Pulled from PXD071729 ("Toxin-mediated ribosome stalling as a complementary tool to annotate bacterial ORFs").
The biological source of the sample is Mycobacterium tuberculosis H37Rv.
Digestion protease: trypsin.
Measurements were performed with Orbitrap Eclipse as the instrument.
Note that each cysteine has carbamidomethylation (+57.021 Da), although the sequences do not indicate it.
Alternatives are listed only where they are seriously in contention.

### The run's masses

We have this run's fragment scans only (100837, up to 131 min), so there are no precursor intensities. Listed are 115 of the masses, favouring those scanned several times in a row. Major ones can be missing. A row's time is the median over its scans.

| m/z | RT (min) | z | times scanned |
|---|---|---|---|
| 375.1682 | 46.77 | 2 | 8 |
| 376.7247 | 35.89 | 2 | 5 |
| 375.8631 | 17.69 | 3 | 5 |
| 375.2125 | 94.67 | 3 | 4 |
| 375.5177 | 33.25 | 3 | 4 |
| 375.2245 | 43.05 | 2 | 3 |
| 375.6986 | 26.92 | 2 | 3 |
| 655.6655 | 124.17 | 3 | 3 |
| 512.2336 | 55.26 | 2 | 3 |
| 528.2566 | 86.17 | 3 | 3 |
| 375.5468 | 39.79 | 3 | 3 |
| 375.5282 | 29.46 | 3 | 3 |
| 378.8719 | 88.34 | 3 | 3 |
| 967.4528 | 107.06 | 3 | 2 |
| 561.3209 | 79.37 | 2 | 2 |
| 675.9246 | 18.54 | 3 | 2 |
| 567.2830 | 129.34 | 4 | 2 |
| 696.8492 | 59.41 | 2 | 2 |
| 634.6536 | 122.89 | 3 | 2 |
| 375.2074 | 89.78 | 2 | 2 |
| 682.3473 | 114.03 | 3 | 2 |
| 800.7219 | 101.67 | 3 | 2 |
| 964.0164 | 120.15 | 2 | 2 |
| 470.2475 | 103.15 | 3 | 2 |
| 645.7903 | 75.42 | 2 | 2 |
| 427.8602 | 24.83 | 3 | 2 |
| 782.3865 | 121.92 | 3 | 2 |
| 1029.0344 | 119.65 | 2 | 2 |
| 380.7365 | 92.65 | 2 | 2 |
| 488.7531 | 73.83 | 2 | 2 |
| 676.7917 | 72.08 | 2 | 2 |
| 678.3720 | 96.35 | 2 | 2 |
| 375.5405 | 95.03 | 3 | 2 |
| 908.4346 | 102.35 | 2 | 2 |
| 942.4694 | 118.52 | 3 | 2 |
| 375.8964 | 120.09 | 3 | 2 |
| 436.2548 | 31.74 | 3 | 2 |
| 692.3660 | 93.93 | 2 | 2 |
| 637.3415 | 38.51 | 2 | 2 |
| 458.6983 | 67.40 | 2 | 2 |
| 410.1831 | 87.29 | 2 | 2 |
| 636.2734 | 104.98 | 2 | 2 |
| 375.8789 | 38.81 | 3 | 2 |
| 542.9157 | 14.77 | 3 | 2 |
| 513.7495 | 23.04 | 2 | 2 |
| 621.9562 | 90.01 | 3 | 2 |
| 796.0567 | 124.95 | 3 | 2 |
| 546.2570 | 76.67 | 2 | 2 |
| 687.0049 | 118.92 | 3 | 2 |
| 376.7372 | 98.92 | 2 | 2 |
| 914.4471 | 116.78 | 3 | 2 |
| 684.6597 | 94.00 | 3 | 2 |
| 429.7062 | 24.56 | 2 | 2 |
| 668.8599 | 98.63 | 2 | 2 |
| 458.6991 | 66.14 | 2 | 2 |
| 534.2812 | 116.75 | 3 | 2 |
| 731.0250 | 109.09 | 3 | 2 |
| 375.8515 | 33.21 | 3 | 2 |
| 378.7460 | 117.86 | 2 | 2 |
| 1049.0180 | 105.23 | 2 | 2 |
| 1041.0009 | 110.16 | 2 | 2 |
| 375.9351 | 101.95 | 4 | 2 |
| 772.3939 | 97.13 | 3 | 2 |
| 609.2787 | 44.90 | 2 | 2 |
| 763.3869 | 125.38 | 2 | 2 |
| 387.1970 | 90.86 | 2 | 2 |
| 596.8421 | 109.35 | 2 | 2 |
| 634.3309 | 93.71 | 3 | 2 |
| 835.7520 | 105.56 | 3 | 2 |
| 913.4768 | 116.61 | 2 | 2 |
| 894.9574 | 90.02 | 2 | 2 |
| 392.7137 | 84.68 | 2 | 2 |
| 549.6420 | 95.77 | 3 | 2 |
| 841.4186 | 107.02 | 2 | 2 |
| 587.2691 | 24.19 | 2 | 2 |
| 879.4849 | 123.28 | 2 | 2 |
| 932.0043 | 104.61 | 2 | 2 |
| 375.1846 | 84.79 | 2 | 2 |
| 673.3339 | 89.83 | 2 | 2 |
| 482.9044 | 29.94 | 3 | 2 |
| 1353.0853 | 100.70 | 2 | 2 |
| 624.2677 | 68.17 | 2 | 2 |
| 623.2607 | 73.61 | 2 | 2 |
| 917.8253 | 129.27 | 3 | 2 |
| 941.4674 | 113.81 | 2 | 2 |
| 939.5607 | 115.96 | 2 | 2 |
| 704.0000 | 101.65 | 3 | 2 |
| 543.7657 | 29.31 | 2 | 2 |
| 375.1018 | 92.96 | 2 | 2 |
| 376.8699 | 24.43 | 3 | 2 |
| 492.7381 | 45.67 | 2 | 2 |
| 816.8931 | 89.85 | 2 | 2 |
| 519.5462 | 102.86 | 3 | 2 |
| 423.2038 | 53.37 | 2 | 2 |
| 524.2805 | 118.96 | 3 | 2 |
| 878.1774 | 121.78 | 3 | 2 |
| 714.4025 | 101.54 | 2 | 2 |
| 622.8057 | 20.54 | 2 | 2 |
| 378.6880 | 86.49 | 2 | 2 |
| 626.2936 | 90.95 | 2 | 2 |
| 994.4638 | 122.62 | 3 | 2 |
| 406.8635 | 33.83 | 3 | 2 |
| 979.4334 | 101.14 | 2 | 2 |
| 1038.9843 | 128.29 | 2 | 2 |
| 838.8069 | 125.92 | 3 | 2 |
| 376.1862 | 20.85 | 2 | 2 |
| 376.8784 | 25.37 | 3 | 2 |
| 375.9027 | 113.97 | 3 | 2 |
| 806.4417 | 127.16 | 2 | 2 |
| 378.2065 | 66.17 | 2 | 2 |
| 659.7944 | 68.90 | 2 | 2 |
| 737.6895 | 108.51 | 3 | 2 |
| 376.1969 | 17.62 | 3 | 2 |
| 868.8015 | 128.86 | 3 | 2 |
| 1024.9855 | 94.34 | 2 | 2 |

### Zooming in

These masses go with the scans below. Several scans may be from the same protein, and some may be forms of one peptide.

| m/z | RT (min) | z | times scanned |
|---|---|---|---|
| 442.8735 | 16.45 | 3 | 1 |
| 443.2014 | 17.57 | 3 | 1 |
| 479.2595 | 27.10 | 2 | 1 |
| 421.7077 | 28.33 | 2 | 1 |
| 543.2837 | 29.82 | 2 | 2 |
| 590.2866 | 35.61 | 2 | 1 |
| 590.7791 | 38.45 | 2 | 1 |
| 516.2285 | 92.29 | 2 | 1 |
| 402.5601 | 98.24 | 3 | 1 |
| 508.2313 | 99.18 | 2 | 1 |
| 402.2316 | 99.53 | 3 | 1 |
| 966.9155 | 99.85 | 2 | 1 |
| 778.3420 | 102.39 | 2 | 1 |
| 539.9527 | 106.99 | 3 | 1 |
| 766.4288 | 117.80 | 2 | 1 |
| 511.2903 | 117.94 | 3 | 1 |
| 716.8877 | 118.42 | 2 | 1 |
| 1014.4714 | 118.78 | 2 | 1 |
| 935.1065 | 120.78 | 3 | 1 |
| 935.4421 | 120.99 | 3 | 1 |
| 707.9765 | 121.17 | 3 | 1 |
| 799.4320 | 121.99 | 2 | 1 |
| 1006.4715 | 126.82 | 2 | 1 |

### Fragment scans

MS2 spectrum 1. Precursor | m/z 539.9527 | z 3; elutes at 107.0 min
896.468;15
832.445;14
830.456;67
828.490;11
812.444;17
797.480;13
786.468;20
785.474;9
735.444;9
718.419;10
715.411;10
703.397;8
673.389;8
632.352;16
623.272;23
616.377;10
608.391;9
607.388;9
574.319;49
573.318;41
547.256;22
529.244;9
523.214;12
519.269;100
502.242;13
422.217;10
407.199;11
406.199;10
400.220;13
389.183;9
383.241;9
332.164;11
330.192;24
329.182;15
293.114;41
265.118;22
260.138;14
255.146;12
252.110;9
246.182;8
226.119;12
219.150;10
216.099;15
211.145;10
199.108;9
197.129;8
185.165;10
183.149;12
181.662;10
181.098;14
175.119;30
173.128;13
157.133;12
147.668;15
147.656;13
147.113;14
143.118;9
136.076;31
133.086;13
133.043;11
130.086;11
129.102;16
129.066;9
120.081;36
Hits:
  TNLAM(ox)LQPTIPGW(kyn)R, probability 90%
Protein: Phosphoenolpyruvate carboxykinase [GTP] (pckG, P9WIH3)
Peak assignments:
y1	175.119
y3	422.217
y4	519.269
y4^2	260.138
y5	632.352
y7	830.456
b2	216.099
b3	329.182
b4	400.220
b5	547.256
y4-NH3	502.242
y7-H2O	812.444
b5-H2O	529.244
internal LAM(ox)	332.164

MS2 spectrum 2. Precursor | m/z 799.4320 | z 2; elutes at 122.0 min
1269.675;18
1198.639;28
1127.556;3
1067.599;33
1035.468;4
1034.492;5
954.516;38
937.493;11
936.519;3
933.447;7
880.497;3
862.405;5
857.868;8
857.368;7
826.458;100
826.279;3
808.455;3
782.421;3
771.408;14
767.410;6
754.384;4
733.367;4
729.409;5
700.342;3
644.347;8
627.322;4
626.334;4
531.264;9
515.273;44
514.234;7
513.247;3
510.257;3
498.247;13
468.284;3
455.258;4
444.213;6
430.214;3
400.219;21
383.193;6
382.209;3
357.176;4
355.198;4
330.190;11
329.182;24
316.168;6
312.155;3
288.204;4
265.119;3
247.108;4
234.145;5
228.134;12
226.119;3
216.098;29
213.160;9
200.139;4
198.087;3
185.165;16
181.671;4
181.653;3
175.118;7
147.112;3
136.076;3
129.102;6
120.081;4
Compared with scan 1, this peptide measures about 19.99 Da lighter. Shared peaks include scan 1's b2, b3, b4 and y1.
Hits:
  TNLAMLQPTIPGWR, probability 99%
Protein: Phosphoenolpyruvate carboxykinase [GTP] (pckG, P9WIH3)
Peak assignments:
y1	175.118
y4	515.273
y6	729.409
y7	826.458
y8	954.516
y9	1067.599
y10	1198.639
y11	1269.675
b2	216.098
b3	329.182
b4	400.219
b5	531.264
b6	644.347
y4-NH3	498.247
y7-H2O	808.455
y8-NH3	937.493
b2-H2O	198.087
b3-NH3	312.155
b4-H2O	382.209
b4-NH3	383.193
b5-H2O	513.247
b5-NH3	514.234
b6-H2O	626.334
b6-NH3	627.322
b7-H2O	754.384
internal NL-CO	200.139
internal QP	226.119
internal NL	228.134
internal LAM	316.168
internal NLAM	430.214
Further peaks fit a co-eluting peptide: NTVEIVSGICECTAEAMQDLR/3 at m/z 799.37, with y2 288.204, b4 444.213, y6 733.367, y7 862.405, y8 933.447, y9 1034.492

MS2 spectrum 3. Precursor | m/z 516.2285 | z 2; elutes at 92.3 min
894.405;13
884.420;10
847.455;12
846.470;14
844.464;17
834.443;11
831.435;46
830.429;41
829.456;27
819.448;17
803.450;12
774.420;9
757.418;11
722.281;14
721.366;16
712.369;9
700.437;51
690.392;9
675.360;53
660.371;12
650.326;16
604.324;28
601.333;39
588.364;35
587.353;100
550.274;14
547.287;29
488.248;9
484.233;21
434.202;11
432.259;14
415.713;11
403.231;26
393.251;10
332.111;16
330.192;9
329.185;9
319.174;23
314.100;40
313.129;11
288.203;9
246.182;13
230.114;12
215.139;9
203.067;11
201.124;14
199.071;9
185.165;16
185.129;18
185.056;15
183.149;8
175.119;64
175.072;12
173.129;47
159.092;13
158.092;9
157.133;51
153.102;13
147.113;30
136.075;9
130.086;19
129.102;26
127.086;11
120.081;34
Hits:
  M(ox)GDDGFFVK, probability 90%
Protein: Phosphoenolpyruvate carboxykinase [GTP] (pckG, P9WIH3)
Peak assignments:
y1	147.113
y2	246.182
y3	393.251
y6	712.369
y8	884.420
y1-H2O	129.102
y1-NH3	130.086
y8-NH3^2	434.202
b7-CH4SO	722.281
parent-CH4SO^2	484.233
immonium F	120.081

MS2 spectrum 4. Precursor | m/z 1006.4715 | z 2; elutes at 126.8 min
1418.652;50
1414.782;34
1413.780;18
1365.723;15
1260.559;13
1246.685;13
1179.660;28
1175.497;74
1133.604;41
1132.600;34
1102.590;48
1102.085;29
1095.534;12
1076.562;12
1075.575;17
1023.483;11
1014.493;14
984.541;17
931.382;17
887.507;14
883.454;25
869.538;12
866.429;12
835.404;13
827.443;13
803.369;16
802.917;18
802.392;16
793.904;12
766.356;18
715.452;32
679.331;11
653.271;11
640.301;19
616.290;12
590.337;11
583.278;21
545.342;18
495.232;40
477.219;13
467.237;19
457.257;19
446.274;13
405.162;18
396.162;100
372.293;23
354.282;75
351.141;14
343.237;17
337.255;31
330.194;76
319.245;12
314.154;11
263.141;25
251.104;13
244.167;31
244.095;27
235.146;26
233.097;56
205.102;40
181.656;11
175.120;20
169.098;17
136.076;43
Hits:
  TMYVVPFCMGPLGAEDPK, probability 90%
Protein: Phosphoenolpyruvate carboxykinase [GTP] (pckG, P9WIH3)
Peak assignments:
y2	244.167
y6	616.290
y9	883.454
y10	1014.493
y13	1418.652
b2	233.097
b3	396.162
b4	495.232
y9-NH3	866.429
b4-H2O	477.219
a2	205.102
a4	467.237
internal PFC	405.162
internal PLGAED	583.278
immonium Y	136.076
Further peaks fit a co-eluting peptide: AGDYSLGGEQSGHIVMPALGSTGDGIVTGLR/3 at m/z 1005.83, with y1 175.120, b3 244.095, y4 446.274, y5 545.342, y7 715.452, y11 1075.575, y12 1132.600, y15 1413.780

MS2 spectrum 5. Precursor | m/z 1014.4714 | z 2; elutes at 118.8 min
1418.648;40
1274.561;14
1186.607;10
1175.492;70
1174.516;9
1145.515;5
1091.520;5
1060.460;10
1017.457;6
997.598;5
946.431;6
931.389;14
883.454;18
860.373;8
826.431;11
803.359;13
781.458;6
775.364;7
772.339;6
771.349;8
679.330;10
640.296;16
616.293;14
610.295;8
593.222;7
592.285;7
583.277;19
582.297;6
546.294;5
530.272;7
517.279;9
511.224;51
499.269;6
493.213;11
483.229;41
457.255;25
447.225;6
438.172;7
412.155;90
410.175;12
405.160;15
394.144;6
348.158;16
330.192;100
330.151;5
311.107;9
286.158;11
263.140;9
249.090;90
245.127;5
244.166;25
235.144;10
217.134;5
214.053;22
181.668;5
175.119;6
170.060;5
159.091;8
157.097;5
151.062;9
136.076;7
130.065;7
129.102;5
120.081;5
Against scan 4, this peptide measures about 16.00 Da heavier. Shared peaks include scan 4's y2, y6, y9 and y13. Moved by the same mass: scan 4's b2 to 249.090, b3 to 412.155, b4 to 511.224.
Hits:
  TM(ox)YVVPFCMGPLGAEDPK, probability 99%
Protein: Phosphoenolpyruvate carboxykinase [GTP] (pckG, P9WIH3)
Peak assignments:
y2	244.166
y6	616.293
y8	826.431
y9	883.454
y11	1174.516
y13	1418.648
b2	249.090
b3	412.155
b4	511.224
b5	610.295
y1-H2O	129.102
b3-CH4SO	348.158
b3-H2O	394.144
b4-CH4SO	447.225
b4-H2O	493.213
b5-CH4SO	546.294
b5-H2O	592.285
a4	483.229
a5	582.297
internal PFC	405.160
internal M(ox)YV	410.175
internal PLGAED	583.277
internal PFCMG	593.222
immonium F	120.081
immonium Y	136.076

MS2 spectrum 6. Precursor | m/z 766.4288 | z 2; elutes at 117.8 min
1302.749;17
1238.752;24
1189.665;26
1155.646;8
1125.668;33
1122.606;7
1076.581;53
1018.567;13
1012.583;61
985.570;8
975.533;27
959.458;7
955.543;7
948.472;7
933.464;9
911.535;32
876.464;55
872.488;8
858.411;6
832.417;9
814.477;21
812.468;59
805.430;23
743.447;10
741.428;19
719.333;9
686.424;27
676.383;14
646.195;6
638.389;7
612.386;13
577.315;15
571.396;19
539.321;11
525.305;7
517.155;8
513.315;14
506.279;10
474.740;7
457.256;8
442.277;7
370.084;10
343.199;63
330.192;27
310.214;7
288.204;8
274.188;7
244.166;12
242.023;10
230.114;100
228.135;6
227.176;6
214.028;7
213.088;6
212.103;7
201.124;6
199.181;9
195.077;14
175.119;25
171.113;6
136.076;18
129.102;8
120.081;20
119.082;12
Hits:
  TQLLTVAEVAALM(ox)R, probability 99%
Protein: Putative DNA-binding protein Rv0500A (Rv0500A, P9WKT7)
Peak assignments:
y1	175.119
y4	506.279
y5	577.315
y6	676.383
y7	805.430
y8	876.464
y9	975.533
y10	1076.581
y11	1189.665
y12	1302.749
b2	230.114
b3	343.199
b9	955.543
y4-CH4SO	442.277
y5-CH4SO	513.315
y6-CH4SO	612.386
y7-CH4SO	741.428
y8-CH4SO	812.468
y9-CH4SO	911.535
y10-CH4SO	1012.583
y11-CH4SO	1125.668
y12-CH4SO	1238.752
b2-H2O	212.103
b2-NH3	213.088
b5-H2O	539.321
b6-H2O	638.389
internal VA	171.113
internal LL-CO	199.181
internal TV	201.124
internal LL	227.176
Further peaks fit a co-eluting peptide: AEISM(ox)LEGAVLDIR/2 at m/z 766.90, with y2 288.204, y6 686.424, y7 743.447, y8 872.488, y9 985.570

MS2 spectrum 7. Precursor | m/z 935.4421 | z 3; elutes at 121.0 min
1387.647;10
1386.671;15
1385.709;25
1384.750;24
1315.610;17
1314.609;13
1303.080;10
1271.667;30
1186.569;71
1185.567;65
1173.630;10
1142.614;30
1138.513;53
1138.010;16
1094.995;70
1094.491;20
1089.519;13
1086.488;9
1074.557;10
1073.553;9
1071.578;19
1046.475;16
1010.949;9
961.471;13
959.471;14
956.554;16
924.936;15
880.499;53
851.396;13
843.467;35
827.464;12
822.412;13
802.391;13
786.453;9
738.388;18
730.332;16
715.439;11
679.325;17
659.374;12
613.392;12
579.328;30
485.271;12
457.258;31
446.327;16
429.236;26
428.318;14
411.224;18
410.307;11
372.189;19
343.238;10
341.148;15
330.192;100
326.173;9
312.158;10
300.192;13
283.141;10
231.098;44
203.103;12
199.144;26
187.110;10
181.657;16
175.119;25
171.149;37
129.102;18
Hits:
  VVTEVSPAGDFWEAEPEHQDYLQR at M+2, probability 90%
Protein: Peptide methionine sulfoxide reductase MsrA (msrA, P9WJM5)
Peak assignments:
y1	175.119
y4	579.328
y6	822.412
y7	959.471
y9	1185.567
y10	1314.609
y18^2	1094.491
y19^2	1138.010
b2	199.144
b3	300.192
b4	429.236
b4-H2O	411.224
b19-NH3^2	1046.475
a2	171.149
internal PAGD	341.148
y18^2 isotope	1094.995
y19^2 isotope	1138.513
y9 isotope	1186.569
y10 isotope	1315.610

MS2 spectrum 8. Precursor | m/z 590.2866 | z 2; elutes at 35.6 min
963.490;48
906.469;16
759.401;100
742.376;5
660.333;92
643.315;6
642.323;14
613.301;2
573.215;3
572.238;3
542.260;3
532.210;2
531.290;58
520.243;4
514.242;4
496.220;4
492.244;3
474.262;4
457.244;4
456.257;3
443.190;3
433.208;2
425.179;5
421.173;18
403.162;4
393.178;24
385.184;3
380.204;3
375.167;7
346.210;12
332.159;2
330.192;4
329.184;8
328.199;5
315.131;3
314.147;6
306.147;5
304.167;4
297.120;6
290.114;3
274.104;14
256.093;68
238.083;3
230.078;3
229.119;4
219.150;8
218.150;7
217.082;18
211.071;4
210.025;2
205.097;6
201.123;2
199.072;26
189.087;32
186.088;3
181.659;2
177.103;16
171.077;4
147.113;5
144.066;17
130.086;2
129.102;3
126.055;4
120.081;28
Hits:
  DTGFVEGQQAK, probability 99%
Protein: Putative DNA-binding protein Rv0500A (Rv0500A, P9WKT7)
Peak assignments:
y1	147.113
y2	218.150
y3	346.210
y5	531.290
y6	660.333
y7	759.401
y7^2	380.204
y8	906.469
y9	963.490
b2	217.082
b3	274.104
b4	421.173
b5	520.243
y1-H2O	129.102
y1-NH3	130.086
y2-NH3	201.123
y3-H2O	328.199
y3-NH3	329.184
y4-H2O	456.257
y4-NH3	457.244
y6-H2O	642.323
y7-NH3	742.376
b2-H2O	199.072
b3-H2O	256.093
b4-H2O	403.162
a2	189.087
a4	393.178
a5	492.244
internal GF-CO	177.103
internal GQ	186.088
internal GF	205.097
internal VE	229.119
internal EGQ-H2O	297.120
internal GFV	304.167
internal TGF	306.147
internal GQQ	314.147
internal EGQ	315.131
internal GQQA	385.184
internal GFVE	433.208
internal EGQQ	443.190
immonium F	120.081

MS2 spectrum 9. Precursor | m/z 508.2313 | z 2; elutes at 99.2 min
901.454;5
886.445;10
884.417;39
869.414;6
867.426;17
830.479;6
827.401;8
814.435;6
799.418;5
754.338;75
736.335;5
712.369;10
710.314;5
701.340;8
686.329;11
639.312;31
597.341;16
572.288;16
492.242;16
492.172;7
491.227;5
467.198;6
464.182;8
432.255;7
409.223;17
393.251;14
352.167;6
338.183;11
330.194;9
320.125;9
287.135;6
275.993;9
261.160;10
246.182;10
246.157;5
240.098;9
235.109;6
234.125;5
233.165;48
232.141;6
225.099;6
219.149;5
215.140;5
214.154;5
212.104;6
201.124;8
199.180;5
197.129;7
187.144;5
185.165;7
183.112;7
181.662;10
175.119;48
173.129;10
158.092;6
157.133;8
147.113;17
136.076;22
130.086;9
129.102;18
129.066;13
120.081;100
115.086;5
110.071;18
Compared with scan 3, this peptide measures about 15.99 Da lighter. The peaks in common include scan 3's y1, y2, y3, y6 and y8.
Hits:
  MGDDGFFVK, probability 99%
Protein: Phosphoenolpyruvate carboxykinase [GTP] (pckG, P9WIH3)
Peak assignments:
y1	147.113
y2	246.182
y3	393.251
y5	597.341
y6	712.369
y7	827.401
y8	884.417
y1-H2O	129.102
y1-NH3	130.086
internal DGF	320.125
internal GFF	352.167
internal DGFF	467.198
immonium F	120.081
Further peaks fit a co-eluting peptide: FLDFSTER/2 at m/z 507.75, with y1 175.119, b2 261.160, y4 492.242, y5 639.312, y6 754.338, y7 867.426

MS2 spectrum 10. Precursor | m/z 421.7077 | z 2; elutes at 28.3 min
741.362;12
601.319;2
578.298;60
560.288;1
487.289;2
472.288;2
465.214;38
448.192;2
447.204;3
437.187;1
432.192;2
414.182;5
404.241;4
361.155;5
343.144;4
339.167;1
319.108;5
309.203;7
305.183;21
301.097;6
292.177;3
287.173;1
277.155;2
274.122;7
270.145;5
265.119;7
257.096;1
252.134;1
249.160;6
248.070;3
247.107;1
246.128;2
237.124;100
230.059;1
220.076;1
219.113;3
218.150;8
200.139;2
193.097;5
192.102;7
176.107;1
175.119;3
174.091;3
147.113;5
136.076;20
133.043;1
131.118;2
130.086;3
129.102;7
Hits:
  TYICSAK, probability 99%
Protein: Phosphoenolpyruvate carboxykinase [GTP] (pckG, P9WIH3)
Peak assignments:
y1	147.113
y2	218.150
y3	305.183
y4	465.214
y5	578.298
y6	741.362
b2	265.119
y1-H2O	129.102
y1-NH3	130.086
y2-H2O	200.139
y3-H2O	287.173
y4-H2O	447.204
y4-NH3	448.192
y5-H2O	560.288
b2-H2O	247.107
a2	237.124
internal CS-CO	220.076
internal CS-H2O	230.059
internal IC-CO	246.128
internal CS	248.070
internal YI-CO	249.160
internal IC	274.122
internal YI	277.155
internal CSA-H2O	301.097
internal CSA	319.108
internal ICS-H2O	343.144
internal ICS	361.155
internal ICSA	432.192
internal YIC	437.187
immonium C(cam)	133.043
immonium Y	136.076

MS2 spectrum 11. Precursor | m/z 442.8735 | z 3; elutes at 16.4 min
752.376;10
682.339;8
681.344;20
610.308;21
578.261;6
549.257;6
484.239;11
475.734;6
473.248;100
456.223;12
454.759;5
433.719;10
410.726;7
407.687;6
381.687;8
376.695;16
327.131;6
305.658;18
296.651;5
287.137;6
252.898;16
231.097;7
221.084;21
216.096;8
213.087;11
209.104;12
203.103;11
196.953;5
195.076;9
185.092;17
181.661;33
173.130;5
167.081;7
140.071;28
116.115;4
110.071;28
Hits:
  ETETNAAHPNSR, probability 99%
Protein: Phosphoenolpyruvate carboxykinase [GTP] (pckG, P9WIH3)
Peak assignments:
y4	473.248
y5	610.308
y5^2	305.658
y6	681.344
y7	752.376
y7^2	376.695
y8^2	433.719
y9^2	484.239
b2	231.097
y4-NH3	456.223
y5-H2O^2	296.651
y9-NH3^2	475.734
b2-H2O	213.087
a2	203.103
internal AH	209.104
internal TN	216.096
internal TNA	287.137
immonium H	110.071

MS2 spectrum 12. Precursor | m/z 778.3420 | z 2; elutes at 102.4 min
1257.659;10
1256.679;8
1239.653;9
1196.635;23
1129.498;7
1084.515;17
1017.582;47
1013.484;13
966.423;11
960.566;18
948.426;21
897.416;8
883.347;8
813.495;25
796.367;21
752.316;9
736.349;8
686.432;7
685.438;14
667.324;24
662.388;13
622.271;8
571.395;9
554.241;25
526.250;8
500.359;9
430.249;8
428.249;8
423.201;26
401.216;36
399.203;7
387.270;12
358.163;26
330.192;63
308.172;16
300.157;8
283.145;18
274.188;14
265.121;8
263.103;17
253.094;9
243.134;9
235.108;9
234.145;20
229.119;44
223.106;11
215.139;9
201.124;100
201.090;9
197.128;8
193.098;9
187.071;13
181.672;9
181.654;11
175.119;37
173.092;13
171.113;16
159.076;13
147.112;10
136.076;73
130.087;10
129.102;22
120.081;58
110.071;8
Hits:
  AVHDMLETSYFDAG, probability 99%
Protein: Putative DNA-binding protein Rv0500A (Rv0500A, P9WKT7)
Peak assignments:
b2	171.113
b3	308.172
b4	423.201
b5	554.241
b6	667.324
b7	796.367
b8	897.416
b10-H2O	1129.498
immonium H	110.071
immonium F	120.081
immonium Y	136.076

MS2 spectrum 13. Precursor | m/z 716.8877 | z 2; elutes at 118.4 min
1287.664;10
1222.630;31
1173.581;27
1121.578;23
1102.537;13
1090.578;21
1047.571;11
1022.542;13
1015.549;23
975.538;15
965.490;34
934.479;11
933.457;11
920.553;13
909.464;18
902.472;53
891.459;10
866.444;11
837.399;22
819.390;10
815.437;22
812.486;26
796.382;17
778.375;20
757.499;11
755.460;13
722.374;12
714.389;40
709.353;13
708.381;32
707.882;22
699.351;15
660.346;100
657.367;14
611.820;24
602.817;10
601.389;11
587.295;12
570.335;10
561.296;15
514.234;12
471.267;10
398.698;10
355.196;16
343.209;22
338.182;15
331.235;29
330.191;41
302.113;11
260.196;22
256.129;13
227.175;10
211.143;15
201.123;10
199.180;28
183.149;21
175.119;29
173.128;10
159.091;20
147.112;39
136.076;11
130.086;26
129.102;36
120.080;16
Hits:
  LPTGVKDEFDALK, probability 99%
Protein: Phosphoenolpyruvate carboxykinase [GTP] (pckG, P9WIH3)
Peak assignments:
y1	147.112
y2	260.196
y3	331.235
y6	722.374
y7	837.399
y8	965.490
y10	1121.578
y10^2	561.296
y11	1222.630
y11^2	611.820
y12^2	660.346
b2	211.143
b10	1102.537
b11	1173.581
b11^2	587.295
y1-H2O	129.102
y1-NH3	130.086
y7-H2O	819.390
y11-H2O^2	602.817
a2	183.149
parent-H2O^2	707.882
parent-NH3^2	708.381
internal PTG	256.129
internal PTGV	355.196
immonium F	120.080
Further peaks fit a co-eluting peptide: IIPASAGPLDSLISTGSVQPAR/3 at m/z 717.40, with y1 175.119, b2 227.175, y3 343.209, y4 471.267, y5 570.335, y6 657.367, y7 714.389, y8 815.437, y9 902.472, y10 1015.549

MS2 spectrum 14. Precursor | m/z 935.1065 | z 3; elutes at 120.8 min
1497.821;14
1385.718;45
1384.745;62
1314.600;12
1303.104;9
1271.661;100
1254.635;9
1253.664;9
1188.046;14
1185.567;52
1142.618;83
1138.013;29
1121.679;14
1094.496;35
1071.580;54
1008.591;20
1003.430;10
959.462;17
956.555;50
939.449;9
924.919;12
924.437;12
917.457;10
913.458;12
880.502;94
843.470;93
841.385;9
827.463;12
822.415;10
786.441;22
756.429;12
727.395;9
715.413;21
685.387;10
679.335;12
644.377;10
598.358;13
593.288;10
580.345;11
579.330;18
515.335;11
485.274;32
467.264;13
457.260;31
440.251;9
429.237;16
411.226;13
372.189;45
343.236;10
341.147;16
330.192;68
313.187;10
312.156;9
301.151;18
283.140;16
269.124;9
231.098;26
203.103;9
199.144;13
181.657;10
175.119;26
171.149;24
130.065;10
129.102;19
Hits:
  VVTEVSPAGDFWEAEPEHQDYLQR at M+1, probability 90%
Protein: Peptide methionine sulfoxide reductase MsrA (msrA, P9WJM5)
Peak assignments:
y1	175.119
y4	579.330
y6	822.415
y7	959.462
y9	1185.567
y9^2	593.288
y10	1314.600
y14^2	924.437
y18^2	1094.496
y19^2	1138.013
b2	199.144
b4	429.237
b4-H2O	411.226
a2	171.149

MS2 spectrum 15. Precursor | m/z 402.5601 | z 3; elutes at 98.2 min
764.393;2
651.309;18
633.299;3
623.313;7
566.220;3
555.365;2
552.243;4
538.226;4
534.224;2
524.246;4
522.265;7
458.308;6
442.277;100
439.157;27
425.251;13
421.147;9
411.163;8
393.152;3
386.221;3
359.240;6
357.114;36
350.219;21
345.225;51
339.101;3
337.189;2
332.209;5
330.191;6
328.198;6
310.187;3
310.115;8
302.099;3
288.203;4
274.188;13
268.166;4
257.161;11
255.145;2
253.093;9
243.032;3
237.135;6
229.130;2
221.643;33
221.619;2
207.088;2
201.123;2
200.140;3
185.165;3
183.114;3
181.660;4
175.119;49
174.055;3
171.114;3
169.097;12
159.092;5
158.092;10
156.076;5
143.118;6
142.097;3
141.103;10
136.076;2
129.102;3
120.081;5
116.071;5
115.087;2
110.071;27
Hits:
  LVHN(deam)GELPAVR, probability 95%
Protein: Putative DNA-binding protein Rv0500A (Rv0500A, P9WKT7)
Peak assignments:
y1	175.119
y2	274.188
y3	345.225
y4	442.277
y4^2	221.643
y5	555.365
b3	350.219
b5	522.265
b6	651.309
b7	764.393
y1-NH3	158.092
y2-NH3	257.161
y3-NH3	328.198
y4-NH3	425.251
b3-H2O	332.209
b6-H2O	633.299
a2	185.165
a6	623.313
internal PA-CO	141.103
internal AV-CO	143.118
internal PA	169.097
internal AV	171.114
internal VH	237.135
internal HN(deam)	253.093
internal PAV	268.166
internal N(deam)GE	302.099
internal HN(deam)G	310.115
internal HN(deam)GE	439.157
immonium H	110.071

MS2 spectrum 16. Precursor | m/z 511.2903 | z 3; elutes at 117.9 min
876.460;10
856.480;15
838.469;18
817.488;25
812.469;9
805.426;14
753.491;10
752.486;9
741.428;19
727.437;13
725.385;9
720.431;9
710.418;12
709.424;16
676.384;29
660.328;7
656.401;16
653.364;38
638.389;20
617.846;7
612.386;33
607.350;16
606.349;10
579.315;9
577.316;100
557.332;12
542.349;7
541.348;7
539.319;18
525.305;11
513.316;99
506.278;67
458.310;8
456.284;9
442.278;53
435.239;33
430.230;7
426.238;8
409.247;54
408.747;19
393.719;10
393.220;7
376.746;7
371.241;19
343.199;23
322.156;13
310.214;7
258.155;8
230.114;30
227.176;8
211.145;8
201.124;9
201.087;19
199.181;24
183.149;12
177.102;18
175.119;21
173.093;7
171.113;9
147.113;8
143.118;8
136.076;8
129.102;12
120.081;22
The same neutral mass as scan 6, in a different charge state and at about the same time. Shared peaks include scan 6's b2, b3, y1, y4, y5, y6, y7 and y8.
Hits:
  TQLLTVAEVAALM(ox)R, probability 99%
Protein: Putative DNA-binding protein Rv0500A (Rv0500A, P9WKT7)
Peak assignments:
y1	175.119
y2	322.156
y3	435.239
y4	506.278
y5	577.316
y6	676.384
y7	805.426
y8	876.460
b2	230.114
b3	343.199
b4	456.284
b5	557.332
b6	656.401
b7	727.437
b8	856.480
y2-CH4SO	258.155
y3-CH4SO	371.241
y4-CH4SO	442.278
y5-CH4SO	513.316
y6-CH4SO	612.386
y7-CH4SO	741.428
y8-CH4SO	812.469
b5-H2O	539.319
b6-H2O	638.389
b7-H2O	709.424
b7-NH3	710.418
b8-H2O	838.469
internal VA-CO	143.118
internal VA	171.113
internal AE-CO	173.093
internal LL-CO	199.181
internal AE	201.087
internal TV	201.124
internal LL	227.176

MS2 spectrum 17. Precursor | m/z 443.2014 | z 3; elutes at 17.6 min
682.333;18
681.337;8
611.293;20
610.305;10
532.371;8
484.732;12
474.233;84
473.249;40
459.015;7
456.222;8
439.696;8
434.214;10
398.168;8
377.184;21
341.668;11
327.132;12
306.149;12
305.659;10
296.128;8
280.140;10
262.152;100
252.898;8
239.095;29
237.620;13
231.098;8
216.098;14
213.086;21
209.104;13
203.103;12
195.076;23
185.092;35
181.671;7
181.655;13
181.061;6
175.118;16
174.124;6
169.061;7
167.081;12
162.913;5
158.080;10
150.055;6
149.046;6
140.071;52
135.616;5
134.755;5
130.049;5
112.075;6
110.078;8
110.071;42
Relative to scan 11, the neutral mass is about 0.98 Da heavier. The peaks in common include that scan's b2. Shifted by that mass, divided by the ion's charge: that scan's y4 to 474.233, y5 to 611.293, y5^2 to 306.149, y6 to 682.333, y8^2 to 434.214.
Hits:
  ETETNAAHPN(deam)SR, probability 98%
Protein: Phosphoenolpyruvate carboxykinase [GTP] (pckG, P9WIH3)
Peak assignments:
y1	175.118
y2	262.152
y3	377.184
y4	474.233
y4^2	237.620
y5	611.293
y5^2	306.149
y6	682.333
y6^2	341.668
y8^2	434.214
y9^2	484.732
b2	231.098
y4-H2O	456.222
b2-H2O	213.086
a2	203.103
internal AH	209.104
internal TN	216.098
internal AAH	280.140
immonium H	110.071

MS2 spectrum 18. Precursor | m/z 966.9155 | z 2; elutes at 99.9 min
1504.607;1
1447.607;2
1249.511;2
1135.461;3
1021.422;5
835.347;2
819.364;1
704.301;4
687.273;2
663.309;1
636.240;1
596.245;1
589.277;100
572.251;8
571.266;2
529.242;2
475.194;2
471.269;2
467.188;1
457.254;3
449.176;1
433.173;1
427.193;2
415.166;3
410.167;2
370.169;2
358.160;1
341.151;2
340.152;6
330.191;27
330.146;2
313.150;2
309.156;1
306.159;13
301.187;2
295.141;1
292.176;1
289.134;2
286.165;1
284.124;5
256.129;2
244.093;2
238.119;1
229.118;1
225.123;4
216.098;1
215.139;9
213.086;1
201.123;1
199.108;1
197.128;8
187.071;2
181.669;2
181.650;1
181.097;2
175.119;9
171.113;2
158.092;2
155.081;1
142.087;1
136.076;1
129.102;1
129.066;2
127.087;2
Hits:
  EIDAGPTNNWMDPGEMR, probability 99%
Protein: Phosphoenolpyruvate carboxykinase [GTP] (pckG, P9WIH3)
Peak assignments:
y1	175.119
y2	306.159
y5	589.277
y6	704.301
y7	835.347
y8	1021.422
y9	1135.461
y10	1249.511
y12	1447.607
y13	1504.607
b3	358.160
y1-NH3	158.092
y2-NH3	289.134
y4-NH3	475.194
y5-H2O	571.266
y5-NH3	572.251
y6-NH3	687.273
b2-H2O	225.123
b3-H2O	340.152
a2	215.139
internal GP-CO	127.087
internal AG	129.066
internal GP	155.081
internal PT-CO	171.113
internal PT-H2O	181.097
internal DA	187.071
internal PT	199.108
internal ID-CO	201.123
internal DP	213.086
internal TN	216.098
internal ID	229.118
internal GPT-H2O	238.119
internal DAG	244.093
internal GPT	256.129
internal PGE	284.124
internal PTN-H2O	295.141
internal PTN	313.150
internal GPTN	370.169
internal PGEM	415.166
internal PTNN	427.193

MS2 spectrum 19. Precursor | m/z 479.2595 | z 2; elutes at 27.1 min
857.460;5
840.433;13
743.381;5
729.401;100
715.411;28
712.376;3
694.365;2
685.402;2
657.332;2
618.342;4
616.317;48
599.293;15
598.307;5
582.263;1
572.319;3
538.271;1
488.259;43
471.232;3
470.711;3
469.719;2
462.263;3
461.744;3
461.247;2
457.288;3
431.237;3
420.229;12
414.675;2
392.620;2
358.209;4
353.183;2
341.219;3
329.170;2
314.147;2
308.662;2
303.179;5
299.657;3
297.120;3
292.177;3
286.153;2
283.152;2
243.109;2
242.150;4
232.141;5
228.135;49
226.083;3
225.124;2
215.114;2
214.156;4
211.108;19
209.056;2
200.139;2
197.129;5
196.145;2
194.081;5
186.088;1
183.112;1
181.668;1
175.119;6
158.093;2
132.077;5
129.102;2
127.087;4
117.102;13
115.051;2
Hits:
  NQPGVVSTR, probability 90%
Protein: Peptide methionine sulfoxide reductase MsrA (msrA, P9WJM5)
Peak assignments:
y1	175.119
y4	462.263
y7	715.411
y7^2	358.209
b2	243.109
y1-NH3	158.093
b2-NH3	226.083
a2	215.114
Further peaks fit a co-eluting peptide: VQIQGQAGR/2 at m/z 478.77, with b2 228.135, y2 232.141, y3 303.179, b3 341.219, y4 431.237, y5 488.259, y6 616.317, y7 729.401, y8 857.460

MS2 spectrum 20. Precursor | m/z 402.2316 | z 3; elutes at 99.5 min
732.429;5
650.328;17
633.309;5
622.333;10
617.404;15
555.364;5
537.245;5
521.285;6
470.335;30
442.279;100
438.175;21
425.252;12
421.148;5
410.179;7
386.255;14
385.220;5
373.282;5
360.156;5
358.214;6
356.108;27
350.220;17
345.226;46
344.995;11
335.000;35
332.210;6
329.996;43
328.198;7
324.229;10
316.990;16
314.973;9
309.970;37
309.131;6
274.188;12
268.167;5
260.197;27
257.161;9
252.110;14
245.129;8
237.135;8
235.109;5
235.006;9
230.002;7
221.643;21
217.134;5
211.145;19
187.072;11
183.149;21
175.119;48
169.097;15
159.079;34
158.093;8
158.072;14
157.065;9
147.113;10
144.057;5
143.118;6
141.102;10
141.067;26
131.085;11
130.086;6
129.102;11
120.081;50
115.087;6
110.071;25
Against scan 15, this peptide measures about 0.99 Da lighter. Recurring here: that scan's b3, y1, y2, y3, y4, y4^2 and y5. Shifted by that mass: that scan's b5 to 521.285, b6 to 650.328.
Hits:
  LVHNGELPAVR, probability 99%
Protein: Putative DNA-binding protein Rv0500A (Rv0500A, P9WKT7)
Peak assignments:
y1	175.119
y2	274.188
y3	345.226
y4	442.279
y4^2	221.643
y5	555.364
b3	350.220
b5	521.285
b6	650.328
y1-NH3	158.093
y2-NH3	257.161
y3-NH3	328.198
y4-NH3	425.252
b3-H2O	332.210
a6	622.333
internal PAV	268.167
internal HNG	309.131
internal HNGE	438.175
immonium H	110.071
Further peaks fit a co-eluting peptide: ADFPILK/2 at m/z 402.24, with y1 147.113, b2 187.072, y2 260.197, y3 373.282, y4 470.335, y5 617.404, y6 732.429

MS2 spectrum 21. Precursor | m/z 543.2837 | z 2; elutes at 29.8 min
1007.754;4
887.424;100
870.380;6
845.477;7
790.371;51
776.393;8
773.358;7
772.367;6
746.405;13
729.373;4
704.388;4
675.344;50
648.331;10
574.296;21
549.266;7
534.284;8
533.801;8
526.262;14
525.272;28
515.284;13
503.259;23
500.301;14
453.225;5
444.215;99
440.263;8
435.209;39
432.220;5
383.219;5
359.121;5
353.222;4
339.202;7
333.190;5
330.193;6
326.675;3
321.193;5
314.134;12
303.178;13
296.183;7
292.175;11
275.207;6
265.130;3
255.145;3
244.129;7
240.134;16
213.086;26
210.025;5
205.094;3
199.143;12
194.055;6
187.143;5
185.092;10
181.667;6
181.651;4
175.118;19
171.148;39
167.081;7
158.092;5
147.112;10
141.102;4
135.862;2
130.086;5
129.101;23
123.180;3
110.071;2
Hits:
  VVPDTAAEQR, probability 99%
Protein: Exodeoxyribonuclease 7 large subunit (xseA, P9WF31)
Peak assignments:
y1	175.118
y2	303.178
y3	432.220
y4	503.259
y5	574.296
y6	675.344
y7	790.371
y8	887.424
y8^2	444.215
b2	199.143
y1-NH3	158.092
y7-H2O	772.367
y8-H2O^2	435.209
a2	171.148
parent-H2O^2	534.284
internal PD-CO	185.092
internal PD	213.086
internal TAA	244.129
internal PDT	314.134

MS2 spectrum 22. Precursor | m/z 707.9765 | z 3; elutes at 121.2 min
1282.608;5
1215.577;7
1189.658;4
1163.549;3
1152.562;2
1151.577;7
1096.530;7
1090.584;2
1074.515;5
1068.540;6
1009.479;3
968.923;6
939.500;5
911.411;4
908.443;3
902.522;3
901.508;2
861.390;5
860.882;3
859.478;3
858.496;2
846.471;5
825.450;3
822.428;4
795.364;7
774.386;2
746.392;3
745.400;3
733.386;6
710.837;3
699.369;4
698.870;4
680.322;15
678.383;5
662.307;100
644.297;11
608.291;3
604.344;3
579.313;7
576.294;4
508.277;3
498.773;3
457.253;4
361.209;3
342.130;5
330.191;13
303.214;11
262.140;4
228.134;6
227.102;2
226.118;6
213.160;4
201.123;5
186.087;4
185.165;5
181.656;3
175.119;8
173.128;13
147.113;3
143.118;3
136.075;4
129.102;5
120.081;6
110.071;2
Hits:
  ANDTDDAHWSTIDDFDKR, probability 99%
Protein: Antitoxin ParD2 (parD2, P9WJ75)
Peak assignments:
y1	175.119
y2	303.214
y6	795.364
y7	908.443
y9	1096.530
y10	1282.608
y14^2	860.882
y15^2	911.411
y16^2	968.923
b2	186.087
immonium H	110.071
immonium F	120.081
y14^2 isotope	861.390
Further peaks fit a co-eluting peptide: TVM(ox)ENFVAFVDK/2 at m/z 708.35, with y1 147.113, b2 201.123, y2 262.140, y3 361.209, y4 508.277, y5 579.313, y6 678.383, y7 825.450, y8 939.500, y9 1068.540, y10 1215.577

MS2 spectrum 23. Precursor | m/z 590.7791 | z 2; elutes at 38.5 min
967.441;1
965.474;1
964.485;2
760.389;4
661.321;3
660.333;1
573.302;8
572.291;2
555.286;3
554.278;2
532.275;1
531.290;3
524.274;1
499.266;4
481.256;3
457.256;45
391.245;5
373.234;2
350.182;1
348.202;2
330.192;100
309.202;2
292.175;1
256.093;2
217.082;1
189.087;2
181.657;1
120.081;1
Hits:
  DTGFVEGQ(deam)QAK, probability 40%
  DTGFVEGQQ(deam)AK, probability 35%
The site of the modification is ambiguous.
Protein: Putative DNA-binding protein Rv0500A (Rv0500A, P9WKT7), if the peptide is right
Peak assignments, taking the likeliest candidate:
y5	532.275
y6	661.321
y7	760.389
y9	964.485
b2	217.082
b3-H2O	256.093
a2	189.087
immonium F	120.081

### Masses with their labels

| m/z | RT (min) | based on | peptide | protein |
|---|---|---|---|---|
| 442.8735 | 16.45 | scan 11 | ETETNAAHPNSR | pckG |
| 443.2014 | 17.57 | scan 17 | ETETNAAHPN(deam)SR | pckG |
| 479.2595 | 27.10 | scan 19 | NQPGVVSTR | msrA |
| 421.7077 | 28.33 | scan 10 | TYICSAK | pckG |
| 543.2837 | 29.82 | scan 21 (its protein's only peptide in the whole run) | VVPDTAAEQR | xseA (rests on one peptide) |
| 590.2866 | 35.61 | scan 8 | DTGFVEGQQAK | Rv0500A |
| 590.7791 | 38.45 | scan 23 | DTGFVEGQ(deam)QAK (only a guess) | Rv0500A, if the peptide is right |
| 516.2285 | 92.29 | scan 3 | M(ox)GDDGFFVK | pckG |
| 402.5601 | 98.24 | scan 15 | LVHN(deam)GELPAVR | Rv0500A |
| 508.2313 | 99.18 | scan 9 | MGDDGFFVK | pckG |
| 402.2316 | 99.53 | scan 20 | LVHNGELPAVR | Rv0500A |
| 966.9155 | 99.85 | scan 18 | EIDAGPTNNWMDPGEMR | pckG |
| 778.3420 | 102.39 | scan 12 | AVHDMLETSYFDAG | Rv0500A |
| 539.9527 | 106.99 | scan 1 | TNLAM(ox)LQPTIPGW(kyn)R | pckG |
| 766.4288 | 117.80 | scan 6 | TQLLTVAEVAALM(ox)R | Rv0500A |
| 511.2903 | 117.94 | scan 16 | TQLLTVAEVAALM(ox)R | Rv0500A |
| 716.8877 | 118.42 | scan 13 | LPTGVKDEFDALK | pckG |
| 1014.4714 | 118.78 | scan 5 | TM(ox)YVVPFCMGPLGAEDPK | pckG |
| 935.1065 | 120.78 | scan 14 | VVTEVSPAGDFWEAEPEHQDYLQR at M+1 | msrA |
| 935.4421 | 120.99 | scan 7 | VVTEVSPAGDFWEAEPEHQDYLQR at M+2 | msrA |
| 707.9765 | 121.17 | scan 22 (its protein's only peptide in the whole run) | ANDTDDAHWSTIDDFDKR | parD2 (rests on one peptide) |
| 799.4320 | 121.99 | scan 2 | TNLAMLQPTIPGWR | pckG |
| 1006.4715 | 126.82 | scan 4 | TMYVVPFCMGPLGAEDPK | pckG |

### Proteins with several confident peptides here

- Scans 1, 2, 3, 4, 5, 9, 10, 11, 13, 17 and 18: 7 peptides of Phosphoenolpyruvate carboxykinase [GTP] (pckG, P9WIH3). These scans cover residues 86-109, 124-141, 170-178, 276-289, 378-389 and 590-602 of its 606 residues.
- Scans 6, 8, 12, 15, 16 and 20: 4 peptides of Putative DNA-binding protein Rv0500A (Rv0500A, P9WKT7). These scans cover residues 11-35, 44-54 and 65-78 of its 78 residues. Scan 23 may belong here too.
- Scans 7, 14 and 19: 2 peptides of Peptide methionine sulfoxide reductase MsrA (msrA, P9WJM5). These scans cover residues 23-31 and 124-147 of its 182 residues.